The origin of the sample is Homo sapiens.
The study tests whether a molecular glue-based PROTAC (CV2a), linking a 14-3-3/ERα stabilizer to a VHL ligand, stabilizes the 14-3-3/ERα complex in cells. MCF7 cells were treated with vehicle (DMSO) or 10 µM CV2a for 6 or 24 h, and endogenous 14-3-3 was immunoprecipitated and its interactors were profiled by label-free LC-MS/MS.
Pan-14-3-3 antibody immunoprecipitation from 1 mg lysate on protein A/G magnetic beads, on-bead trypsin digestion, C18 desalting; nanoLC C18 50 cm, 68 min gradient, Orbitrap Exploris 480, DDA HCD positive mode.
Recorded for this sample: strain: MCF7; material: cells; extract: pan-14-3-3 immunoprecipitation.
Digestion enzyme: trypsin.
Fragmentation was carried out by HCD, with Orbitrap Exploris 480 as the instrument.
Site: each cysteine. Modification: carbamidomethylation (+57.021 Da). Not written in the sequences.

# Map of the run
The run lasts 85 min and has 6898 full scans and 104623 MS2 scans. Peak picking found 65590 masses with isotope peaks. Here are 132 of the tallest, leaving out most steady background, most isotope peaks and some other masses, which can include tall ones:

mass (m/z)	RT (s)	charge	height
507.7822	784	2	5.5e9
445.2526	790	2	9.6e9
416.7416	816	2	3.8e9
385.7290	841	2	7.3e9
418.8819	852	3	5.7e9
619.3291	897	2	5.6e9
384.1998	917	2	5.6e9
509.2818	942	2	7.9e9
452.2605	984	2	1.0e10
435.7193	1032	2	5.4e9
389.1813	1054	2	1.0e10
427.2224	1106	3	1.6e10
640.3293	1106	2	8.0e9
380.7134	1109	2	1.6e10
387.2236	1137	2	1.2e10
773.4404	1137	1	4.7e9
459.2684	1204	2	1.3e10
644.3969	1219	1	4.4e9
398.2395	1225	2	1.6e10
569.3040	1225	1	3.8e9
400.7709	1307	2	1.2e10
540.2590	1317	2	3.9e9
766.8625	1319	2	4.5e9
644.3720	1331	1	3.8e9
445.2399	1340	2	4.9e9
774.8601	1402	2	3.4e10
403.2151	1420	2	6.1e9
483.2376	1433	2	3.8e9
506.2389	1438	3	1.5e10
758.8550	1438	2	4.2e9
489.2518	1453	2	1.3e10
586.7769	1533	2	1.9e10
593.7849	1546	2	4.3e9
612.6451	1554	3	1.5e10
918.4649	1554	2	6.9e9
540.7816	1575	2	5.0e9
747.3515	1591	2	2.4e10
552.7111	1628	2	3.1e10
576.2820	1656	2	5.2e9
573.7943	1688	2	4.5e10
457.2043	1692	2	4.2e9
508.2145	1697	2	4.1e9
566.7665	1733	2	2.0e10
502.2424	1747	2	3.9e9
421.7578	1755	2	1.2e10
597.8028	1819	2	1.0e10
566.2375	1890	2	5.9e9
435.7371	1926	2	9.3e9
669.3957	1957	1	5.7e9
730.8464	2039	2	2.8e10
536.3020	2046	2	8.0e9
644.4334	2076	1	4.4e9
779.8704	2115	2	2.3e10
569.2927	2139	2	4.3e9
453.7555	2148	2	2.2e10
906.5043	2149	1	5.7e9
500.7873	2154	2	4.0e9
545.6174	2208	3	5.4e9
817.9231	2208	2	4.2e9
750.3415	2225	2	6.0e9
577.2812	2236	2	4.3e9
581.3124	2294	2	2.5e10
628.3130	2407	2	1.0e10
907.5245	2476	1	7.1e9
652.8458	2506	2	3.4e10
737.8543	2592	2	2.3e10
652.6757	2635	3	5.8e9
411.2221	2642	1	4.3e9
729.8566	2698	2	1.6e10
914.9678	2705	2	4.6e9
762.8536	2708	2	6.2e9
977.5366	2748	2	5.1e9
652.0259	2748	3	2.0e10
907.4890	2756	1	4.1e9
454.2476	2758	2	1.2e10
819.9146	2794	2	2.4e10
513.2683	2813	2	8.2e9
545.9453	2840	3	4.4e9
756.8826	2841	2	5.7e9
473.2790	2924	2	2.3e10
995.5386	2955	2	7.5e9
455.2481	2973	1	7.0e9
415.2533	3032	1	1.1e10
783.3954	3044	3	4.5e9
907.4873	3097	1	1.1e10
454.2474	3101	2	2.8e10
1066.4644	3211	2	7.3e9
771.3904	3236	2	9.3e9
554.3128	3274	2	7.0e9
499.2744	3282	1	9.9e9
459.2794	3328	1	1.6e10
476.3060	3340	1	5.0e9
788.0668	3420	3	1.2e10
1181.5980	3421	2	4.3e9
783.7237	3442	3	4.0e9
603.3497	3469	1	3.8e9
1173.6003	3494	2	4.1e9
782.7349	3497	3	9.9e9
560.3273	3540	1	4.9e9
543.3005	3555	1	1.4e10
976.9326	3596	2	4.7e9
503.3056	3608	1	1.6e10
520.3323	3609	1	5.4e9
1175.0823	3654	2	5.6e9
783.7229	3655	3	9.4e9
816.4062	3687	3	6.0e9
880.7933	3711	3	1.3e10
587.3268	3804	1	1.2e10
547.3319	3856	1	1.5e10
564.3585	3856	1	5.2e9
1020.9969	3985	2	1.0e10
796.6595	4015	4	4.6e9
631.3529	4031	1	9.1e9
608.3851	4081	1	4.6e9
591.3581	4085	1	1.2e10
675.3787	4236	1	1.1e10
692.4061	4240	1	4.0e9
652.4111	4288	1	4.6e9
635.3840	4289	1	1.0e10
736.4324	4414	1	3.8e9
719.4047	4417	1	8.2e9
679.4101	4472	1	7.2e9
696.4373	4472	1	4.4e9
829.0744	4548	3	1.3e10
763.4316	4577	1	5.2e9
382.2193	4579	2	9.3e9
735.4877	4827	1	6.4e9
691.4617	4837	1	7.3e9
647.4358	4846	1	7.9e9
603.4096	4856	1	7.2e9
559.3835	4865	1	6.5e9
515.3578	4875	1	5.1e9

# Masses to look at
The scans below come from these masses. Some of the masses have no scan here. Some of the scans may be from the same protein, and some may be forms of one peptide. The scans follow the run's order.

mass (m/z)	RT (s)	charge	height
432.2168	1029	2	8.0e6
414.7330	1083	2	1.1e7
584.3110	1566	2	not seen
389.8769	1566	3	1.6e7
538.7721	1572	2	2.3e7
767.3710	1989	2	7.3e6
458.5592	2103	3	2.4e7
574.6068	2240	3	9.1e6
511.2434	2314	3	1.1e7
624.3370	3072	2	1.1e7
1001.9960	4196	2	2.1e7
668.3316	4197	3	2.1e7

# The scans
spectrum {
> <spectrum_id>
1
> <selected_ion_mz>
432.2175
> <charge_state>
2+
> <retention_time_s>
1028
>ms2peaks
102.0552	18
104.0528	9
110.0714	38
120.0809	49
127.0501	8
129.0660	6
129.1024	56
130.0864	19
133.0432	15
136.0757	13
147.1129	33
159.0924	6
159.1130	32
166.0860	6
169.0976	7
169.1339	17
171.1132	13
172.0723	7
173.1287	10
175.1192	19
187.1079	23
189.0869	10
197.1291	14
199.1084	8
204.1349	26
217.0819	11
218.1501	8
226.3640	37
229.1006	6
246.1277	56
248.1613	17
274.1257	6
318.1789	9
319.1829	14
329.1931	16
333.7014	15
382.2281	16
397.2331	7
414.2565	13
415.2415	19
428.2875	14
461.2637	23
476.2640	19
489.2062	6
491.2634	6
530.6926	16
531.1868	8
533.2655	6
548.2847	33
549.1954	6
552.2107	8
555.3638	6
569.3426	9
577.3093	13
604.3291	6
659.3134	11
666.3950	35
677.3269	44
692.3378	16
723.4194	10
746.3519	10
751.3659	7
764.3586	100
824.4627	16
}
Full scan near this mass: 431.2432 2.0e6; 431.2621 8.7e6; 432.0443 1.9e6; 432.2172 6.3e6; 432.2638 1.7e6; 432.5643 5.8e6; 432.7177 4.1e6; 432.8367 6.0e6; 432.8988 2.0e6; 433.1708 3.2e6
Match: VSEGGWTK, secure, 99%
Source protein: Mitogen-activated protein kinase kinase kinase 20 (MAP3K20, Q9NYL2)
Fragment ions: 102.0552: immonium E | 129.1024: y1-H2O | 130.0864: y1-NH3 | 147.1129: y1 | 159.0924: immonium W | 159.1130: a2 | 169.0976: b2-H2O | 187.1079: b2 | 248.1613: y2 | 491.2634: y4 | 548.2847: y5 | 659.3134: y6-H2O | 677.3269: y6 | 746.3519: y7-H2O | 764.3586: y7

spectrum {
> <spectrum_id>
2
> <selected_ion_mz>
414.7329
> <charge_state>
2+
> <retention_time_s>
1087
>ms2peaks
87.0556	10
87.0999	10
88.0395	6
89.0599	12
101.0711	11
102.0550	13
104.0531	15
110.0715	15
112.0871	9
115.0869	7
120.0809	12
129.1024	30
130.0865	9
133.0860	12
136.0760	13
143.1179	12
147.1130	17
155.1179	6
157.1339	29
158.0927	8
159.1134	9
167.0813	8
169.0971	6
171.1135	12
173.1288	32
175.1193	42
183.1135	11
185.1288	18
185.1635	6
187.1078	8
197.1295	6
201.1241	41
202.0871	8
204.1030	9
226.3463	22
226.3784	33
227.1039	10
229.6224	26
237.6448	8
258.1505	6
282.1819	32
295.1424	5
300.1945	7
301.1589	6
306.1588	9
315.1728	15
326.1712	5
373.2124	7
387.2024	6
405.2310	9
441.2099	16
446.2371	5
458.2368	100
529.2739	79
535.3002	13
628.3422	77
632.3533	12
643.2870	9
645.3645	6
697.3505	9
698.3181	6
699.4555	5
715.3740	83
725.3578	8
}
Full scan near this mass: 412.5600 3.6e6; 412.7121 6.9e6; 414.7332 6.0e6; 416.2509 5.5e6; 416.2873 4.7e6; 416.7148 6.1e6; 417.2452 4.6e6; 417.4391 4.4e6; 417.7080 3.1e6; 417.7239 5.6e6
Match: LSVAPGER, secure, 98%
Source protein: Kinase suppressor of Ras 1 (KSR1, Q8IVT5)
Fragment ions: 102.0550: immonium E | 112.0871: immonium R-NH3 | 143.1179: internal VA-CO | 158.0927: y1-NH3 | 159.1134: internal SV-CO | 169.0971: internal AP | 171.1135: internal VA | 173.1288: a2 | 175.1193: y1 | 183.1135: b2-H2O | 187.1078: internal SV | 201.1241: b2 | 229.6224: y4^2 | 282.1819: b3-H2O | 300.1945: b3 | 306.1588: y6-NH3^2 | 441.2099: y4-NH3 | 458.2368: y4 | 529.2739: y5 | 628.3422: y6 | 715.3740: y7

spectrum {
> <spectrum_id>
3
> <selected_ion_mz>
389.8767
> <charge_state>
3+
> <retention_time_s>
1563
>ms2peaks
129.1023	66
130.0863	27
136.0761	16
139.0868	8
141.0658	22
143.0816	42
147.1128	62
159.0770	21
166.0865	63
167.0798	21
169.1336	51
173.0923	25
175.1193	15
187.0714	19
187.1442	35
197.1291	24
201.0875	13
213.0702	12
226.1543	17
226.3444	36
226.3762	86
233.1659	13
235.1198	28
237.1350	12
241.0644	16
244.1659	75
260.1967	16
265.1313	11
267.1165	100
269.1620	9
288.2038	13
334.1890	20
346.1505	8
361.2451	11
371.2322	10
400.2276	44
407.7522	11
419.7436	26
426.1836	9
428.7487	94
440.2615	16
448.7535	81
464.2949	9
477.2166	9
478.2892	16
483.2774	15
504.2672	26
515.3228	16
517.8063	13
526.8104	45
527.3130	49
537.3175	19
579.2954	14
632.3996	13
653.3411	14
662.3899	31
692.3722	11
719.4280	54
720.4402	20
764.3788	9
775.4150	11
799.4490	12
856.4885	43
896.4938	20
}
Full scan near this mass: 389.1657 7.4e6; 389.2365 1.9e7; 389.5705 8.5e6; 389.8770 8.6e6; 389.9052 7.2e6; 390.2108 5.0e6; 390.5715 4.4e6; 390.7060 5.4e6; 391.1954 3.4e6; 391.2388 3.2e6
Match: AAEPHFGTLPK, secure, 99%
Source protein: Kinase suppressor of Ras 1 (KSR1, Q8IVT5)
Fragment ions: 129.1023: y1-H2O | 130.0863: y1-NH3 | 143.0816: b2 | 147.1128: y1 | 226.1543: y2-H2O | 244.1659: y2 | 400.2276: y7^2 | 448.7535: y8^2 | 504.2672: y9-H2O^2 | 515.3228: y5 | 653.3411: internal PHFGTL | 662.3899: y6 | 799.4490: y7 | 896.4938: y8
Probably mixed in: IPVHSSALTLK (3+, m/z 389.24): 260.1967: y2 | 361.2451: y3 | 632.3996: y6 | 692.3722: b7 | 719.4280: y7 | 856.4885: y8

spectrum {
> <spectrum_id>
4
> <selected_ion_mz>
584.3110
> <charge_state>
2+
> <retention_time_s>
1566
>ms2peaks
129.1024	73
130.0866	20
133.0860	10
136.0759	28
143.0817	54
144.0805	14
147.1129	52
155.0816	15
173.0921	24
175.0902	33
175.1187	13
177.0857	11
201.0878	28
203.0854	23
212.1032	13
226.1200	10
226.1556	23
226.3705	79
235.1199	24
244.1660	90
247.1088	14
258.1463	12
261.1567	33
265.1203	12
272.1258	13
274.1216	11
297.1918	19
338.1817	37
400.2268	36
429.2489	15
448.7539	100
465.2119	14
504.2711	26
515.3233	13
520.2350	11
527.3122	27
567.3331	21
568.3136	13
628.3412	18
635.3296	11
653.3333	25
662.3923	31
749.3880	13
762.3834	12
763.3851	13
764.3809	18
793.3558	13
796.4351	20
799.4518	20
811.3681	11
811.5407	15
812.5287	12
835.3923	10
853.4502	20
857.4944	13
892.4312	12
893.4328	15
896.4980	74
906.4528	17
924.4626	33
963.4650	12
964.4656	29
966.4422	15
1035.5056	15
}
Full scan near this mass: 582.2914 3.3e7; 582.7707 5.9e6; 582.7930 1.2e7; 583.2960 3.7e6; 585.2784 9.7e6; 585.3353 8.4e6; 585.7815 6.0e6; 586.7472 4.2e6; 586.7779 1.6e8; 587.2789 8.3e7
Same neutral mass as scan 3, at another charge and at about the same time. Recurring here: scan 3's y1, y2, y5, y6, y7, y7^2, y8 and y8^2.
Match: AAEPHFGTLPK, secure, 99%
Source protein: Kinase suppressor of Ras 1 (KSR1, Q8IVT5)
Fragment ions: 129.1024: y1-H2O | 130.0866: y1-NH3 | 143.0817: b2 | 147.1129: y1 | 226.1556: y2-H2O | 244.1660: y2 | 272.1258: b3 | 400.2268: y7^2 | 448.7539: y8^2 | 504.2711: y9-H2O^2 | 515.3233: y5 | 662.3923: y6 | 793.3558: b8-H2O | 799.4518: y7 | 811.3681: b8 | 896.4980: y8 | 906.4528: b9-H2O | 924.4626: b9

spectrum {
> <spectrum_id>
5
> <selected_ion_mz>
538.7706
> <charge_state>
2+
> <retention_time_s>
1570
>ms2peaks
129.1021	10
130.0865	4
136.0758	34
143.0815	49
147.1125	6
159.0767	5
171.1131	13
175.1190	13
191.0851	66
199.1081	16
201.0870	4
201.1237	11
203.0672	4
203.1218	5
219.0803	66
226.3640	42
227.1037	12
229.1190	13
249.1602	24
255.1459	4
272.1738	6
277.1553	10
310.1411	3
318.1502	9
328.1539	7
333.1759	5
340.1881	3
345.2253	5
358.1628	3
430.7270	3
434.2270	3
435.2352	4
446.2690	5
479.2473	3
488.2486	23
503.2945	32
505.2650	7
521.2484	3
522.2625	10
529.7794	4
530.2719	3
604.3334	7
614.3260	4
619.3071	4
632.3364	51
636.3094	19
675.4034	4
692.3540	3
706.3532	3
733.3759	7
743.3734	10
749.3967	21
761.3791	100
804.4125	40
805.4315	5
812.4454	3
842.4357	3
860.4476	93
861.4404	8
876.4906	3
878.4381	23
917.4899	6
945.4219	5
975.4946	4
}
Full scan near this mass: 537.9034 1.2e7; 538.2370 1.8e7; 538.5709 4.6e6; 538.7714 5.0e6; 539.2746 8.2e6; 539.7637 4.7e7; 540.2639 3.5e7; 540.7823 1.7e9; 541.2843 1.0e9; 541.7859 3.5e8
Match: TPELNSYPR, secure, 99%
Source protein: Kinase suppressor of Ras 1 (KSR1, Q8IVT5)
Fragment ions: 136.0758: immonium Y | 171.1131: a2 | 175.1190: y1 | 199.1081: b2 | 255.1459: y2-NH3 | 272.1738: y2 | 310.1411: b3-H2O | 328.1539: b3 | 340.1881: internal PEL | 435.2352: y3 | 479.2473: y8-H2O^2 | 488.2486: y8^2 | 522.2625: y4 | 636.3094: y5 | 749.3967: y6 | 878.4381: y7 | 975.4946: y8
Probably mixed in: SMVEEGTGLR (2+, m/z 539.76): 219.0803: b2 | 318.1502: b3 | 345.2253: y3 | 503.2945: y5 | 632.3364: y6 | 761.3791: y7 | 860.4476: y8

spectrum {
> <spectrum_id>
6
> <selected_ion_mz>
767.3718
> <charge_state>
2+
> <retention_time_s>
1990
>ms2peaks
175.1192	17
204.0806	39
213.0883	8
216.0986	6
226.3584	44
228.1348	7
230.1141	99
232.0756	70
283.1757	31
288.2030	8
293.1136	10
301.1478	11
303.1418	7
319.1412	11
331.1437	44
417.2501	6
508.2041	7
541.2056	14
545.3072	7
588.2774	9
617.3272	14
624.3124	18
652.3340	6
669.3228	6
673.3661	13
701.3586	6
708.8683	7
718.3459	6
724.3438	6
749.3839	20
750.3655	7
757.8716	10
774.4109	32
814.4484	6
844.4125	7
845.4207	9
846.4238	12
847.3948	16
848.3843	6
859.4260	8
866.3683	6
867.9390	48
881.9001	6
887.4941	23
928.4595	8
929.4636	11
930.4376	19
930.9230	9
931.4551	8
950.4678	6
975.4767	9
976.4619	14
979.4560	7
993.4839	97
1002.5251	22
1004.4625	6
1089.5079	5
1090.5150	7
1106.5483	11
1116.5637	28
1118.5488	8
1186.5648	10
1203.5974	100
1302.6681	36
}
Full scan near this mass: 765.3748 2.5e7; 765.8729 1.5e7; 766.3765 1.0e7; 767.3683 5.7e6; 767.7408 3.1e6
Match: CAVSNDLTQQEIR, secure, 99%
Source protein: Kinase suppressor of Ras 1 (KSR1, Q8IVT5)
Fragment ions: 175.1192: y1 | 204.0806: a2 | 232.0756: b2 | 288.2030: y2 | 331.1437: b3 | 417.2501: y3 | 545.3072: y4 | 673.3661: y5 | 774.4109: y6 | 887.4941: y7 | 1002.5251: y8 | 1116.5637: y9 | 1186.5648: y10-NH3 | 1203.5974: y10 | 1302.6681: y11

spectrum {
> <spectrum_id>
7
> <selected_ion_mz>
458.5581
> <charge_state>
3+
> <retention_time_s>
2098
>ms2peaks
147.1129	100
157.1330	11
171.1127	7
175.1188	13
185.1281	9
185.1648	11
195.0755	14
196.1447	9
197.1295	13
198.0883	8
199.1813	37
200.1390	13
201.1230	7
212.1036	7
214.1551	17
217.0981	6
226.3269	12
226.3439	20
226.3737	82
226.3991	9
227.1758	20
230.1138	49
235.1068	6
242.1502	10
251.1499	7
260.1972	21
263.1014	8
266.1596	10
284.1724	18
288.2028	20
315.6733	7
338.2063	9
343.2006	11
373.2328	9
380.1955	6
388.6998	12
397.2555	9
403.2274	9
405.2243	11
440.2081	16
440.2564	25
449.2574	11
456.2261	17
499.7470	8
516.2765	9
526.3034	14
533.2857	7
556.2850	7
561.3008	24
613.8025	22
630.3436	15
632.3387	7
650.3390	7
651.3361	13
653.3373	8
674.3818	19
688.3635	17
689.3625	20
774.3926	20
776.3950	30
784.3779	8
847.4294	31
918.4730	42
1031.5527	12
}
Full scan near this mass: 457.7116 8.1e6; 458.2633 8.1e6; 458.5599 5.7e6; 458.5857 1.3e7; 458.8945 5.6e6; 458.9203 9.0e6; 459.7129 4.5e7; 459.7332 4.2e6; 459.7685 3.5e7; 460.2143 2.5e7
Match: FDLSHGSPQMVR, probable, 90%
Source protein: Kinase suppressor of Ras 1 (KSR1, Q8IVT5)
Fragment ions: 175.1188: y1 | 235.1068: a2 | 263.1014: b2 | 315.6733: y5^2 | 405.2243: y3 | 456.2261: y8^2 | 499.7470: y9^2 | 533.2857: y4 | 556.2850: y10^2 | 613.8025: y11^2 | 630.3436: y5 | 774.3926: y7
Probably mixed in: TQILAASYELHK (3+, m/z 458.59): 147.1129: y1 | 230.1138: b2 | 284.1724: y2 | 397.2555: y3 | 689.3625: y5 | 776.3950: y6 | 847.4294: y7 | 918.4730: y8 | 1031.5527: y9

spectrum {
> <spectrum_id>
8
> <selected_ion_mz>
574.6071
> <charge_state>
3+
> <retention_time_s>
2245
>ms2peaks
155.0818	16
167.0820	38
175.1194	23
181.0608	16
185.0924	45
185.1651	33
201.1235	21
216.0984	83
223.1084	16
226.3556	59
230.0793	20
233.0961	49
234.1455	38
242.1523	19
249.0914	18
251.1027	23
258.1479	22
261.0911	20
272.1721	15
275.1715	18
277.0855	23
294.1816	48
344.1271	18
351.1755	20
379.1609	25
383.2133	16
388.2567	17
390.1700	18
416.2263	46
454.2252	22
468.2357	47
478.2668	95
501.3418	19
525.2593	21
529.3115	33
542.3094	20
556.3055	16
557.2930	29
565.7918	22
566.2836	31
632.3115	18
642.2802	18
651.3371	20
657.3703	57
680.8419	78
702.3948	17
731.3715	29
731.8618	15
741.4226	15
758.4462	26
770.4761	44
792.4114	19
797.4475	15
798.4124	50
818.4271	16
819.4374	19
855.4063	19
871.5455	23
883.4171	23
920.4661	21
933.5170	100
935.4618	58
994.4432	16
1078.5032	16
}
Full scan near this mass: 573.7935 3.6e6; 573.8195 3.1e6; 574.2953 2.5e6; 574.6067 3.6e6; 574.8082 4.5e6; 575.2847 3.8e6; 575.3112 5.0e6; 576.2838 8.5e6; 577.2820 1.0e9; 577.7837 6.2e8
Match: EMTPGKDEDQLPFSK, probable, 90%
Source protein: Kinase suppressor of Ras 1 (KSR1, Q8IVT5)
Fragment ions: 233.0961: a2 | 234.1455: y2 | 261.0911: b2 | 344.1271: b3-H2O | 478.2668: y4 | 632.3115: y11^2 | 680.8419: y12^2 | 731.3715: y13^2 | 1078.5032: y9
Probably mixed in: SQYLQLGPSR (2+, m/z 574.81): 175.1194: y1 | 216.0984: b2 | 379.1609: b3 | 416.2263: y4 | 529.3115: y5 | 657.3703: y6 | 933.5170: y8

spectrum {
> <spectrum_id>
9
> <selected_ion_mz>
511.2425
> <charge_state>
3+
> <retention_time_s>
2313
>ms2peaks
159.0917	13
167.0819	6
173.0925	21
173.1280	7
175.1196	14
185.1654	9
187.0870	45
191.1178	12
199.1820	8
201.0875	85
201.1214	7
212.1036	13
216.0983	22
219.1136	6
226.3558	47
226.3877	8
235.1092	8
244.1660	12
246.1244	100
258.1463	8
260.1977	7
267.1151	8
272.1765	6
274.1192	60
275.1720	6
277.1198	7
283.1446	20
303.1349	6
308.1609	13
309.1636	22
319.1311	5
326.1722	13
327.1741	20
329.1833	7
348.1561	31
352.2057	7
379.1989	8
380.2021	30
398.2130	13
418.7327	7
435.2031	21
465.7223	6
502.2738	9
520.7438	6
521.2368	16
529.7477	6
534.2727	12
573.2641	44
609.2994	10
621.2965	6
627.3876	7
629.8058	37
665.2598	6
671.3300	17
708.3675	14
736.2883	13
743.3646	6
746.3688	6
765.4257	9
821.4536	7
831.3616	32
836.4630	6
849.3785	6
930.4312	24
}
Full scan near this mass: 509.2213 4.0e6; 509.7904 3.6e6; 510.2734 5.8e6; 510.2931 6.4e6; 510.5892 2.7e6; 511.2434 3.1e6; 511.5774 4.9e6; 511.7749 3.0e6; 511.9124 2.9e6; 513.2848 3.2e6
Match: SWLSQVCHVCQK, secure, 99%
Source protein: Kinase suppressor of Ras 1 (KSR1, Q8IVT5)
Fragment ions: 159.0917: immonium W | 246.1244: a2 | 258.1463: y2-NH3 | 274.1192: b2 | 275.1720: y2 | 329.1833: internal LSQ | 435.2031: y3 | 465.7223: y7^2 | 521.2368: y8-NH3^2 | 529.7477: y8^2 | 534.2727: y4 | 573.2641: y9^2 | 621.2965: y10-NH3^2 | 629.8058: y10^2 | 671.3300: y5 | 831.3616: y6 | 930.4312: y7

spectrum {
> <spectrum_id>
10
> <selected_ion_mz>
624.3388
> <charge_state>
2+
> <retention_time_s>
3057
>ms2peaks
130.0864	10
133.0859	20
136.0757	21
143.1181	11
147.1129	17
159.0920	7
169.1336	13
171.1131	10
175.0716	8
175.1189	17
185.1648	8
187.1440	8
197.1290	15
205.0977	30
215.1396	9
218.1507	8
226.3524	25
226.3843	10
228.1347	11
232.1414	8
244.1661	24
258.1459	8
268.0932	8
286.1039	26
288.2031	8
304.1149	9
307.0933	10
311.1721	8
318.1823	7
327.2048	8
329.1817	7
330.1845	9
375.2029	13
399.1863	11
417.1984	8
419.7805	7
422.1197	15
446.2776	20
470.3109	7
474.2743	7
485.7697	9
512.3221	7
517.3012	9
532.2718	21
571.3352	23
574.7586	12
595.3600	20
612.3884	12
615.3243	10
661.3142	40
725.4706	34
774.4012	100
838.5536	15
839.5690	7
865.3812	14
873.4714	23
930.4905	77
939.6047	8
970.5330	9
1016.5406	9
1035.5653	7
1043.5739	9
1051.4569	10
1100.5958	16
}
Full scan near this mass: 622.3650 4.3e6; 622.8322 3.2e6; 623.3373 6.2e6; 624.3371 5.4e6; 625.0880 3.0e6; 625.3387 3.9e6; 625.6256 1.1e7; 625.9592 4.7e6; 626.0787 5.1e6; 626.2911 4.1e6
Match: FGLGVLESSNPK, probable, 90%
Source protein: Kinase suppressor of Ras 1 (KSR1, Q8IVT5)
Fragment ions: 130.0864: y1-NH3 | 143.1181: internal GL-CO | 147.1129: y1 | 171.1131: internal GL | 175.0716: internal SS | 205.0977: b2 | 228.1347: internal GLG | 244.1661: y2 | 286.1039: internal ESS-H2O | 304.1149: internal ESS | 318.1823: b3 | 327.2048: internal GLGV | 375.2029: b4 | 417.1984: internal LESS | 446.2776: a5 | 474.2743: b5 | 532.2718: y5 | 661.3142: y6 | 774.4012: y7 | 873.4714: y8 | 930.4905: y9 | 1043.5739: y10 | 1100.5958: y11

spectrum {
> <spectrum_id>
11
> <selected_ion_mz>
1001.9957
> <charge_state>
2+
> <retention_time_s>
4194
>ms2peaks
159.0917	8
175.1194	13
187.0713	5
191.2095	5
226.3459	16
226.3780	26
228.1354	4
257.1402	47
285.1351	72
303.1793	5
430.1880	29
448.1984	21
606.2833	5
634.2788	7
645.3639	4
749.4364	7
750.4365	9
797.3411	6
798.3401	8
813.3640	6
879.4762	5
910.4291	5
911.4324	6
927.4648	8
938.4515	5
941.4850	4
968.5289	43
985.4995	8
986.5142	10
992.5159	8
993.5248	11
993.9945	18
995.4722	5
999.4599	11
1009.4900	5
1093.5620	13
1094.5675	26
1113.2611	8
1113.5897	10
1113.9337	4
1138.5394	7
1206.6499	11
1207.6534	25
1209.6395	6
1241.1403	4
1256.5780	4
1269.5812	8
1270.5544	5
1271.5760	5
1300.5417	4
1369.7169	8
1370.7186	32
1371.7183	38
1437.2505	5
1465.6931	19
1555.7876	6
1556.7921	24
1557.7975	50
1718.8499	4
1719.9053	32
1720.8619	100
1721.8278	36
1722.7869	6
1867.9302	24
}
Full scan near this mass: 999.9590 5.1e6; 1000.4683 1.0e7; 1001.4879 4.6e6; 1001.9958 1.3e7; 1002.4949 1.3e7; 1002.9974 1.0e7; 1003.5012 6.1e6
Match: HFYWYLTNEGIQYLR, secure, 99%
Source protein: Small ribosomal subunit protein eS10 (RPS10, P46783)
Fragment ions: 159.0917: immonium W | 175.1194: y1 | 257.1402: a2 | 285.1351: b2 | 430.1880: b3-H2O | 448.1984: b3 | 606.2833: a4 | 634.2788: b4 | 749.4364: y6 | 797.3411: b5 | 910.4291: b6 | 992.5159: y8 | 1093.5620: y9 | 1206.6499: y10 | 1369.7169: y11 | 1555.7876: y12 | 1718.8499: y13

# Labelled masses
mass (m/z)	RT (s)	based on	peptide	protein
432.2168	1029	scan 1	VSEGGWTK	MAP3K20
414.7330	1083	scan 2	LSVAPGER	KSR1
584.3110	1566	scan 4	AAEPHFGTLPK	KSR1
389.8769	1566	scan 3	AAEPHFGTLPK	KSR1
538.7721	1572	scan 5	TPELNSYPR	KSR1
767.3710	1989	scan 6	CAVSNDLTQQEIR	KSR1
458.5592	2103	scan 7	FDLSHGSPQMVR	KSR1
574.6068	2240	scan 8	EMTPGKDEDQLPFSK	KSR1
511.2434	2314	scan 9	SWLSQVCHVCQK	KSR1
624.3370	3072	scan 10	FGLGVLESSNPK	KSR1
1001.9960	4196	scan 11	HFYWYLTNEGIQYLR	RPS10
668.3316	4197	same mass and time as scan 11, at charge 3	HFYWYLTNEGIQYLR	RPS10

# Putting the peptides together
- Scans 2, 3, 4, 5, 6, 7, 8, 9 and 10: 8 peptides of Kinase suppressor of Ras 1 (KSR1, Q8IVT5). These scans cover residues 62-74, 92-108, 328-339, 354-365, 418-428, 786-800 and 911-922 of its 923 residues.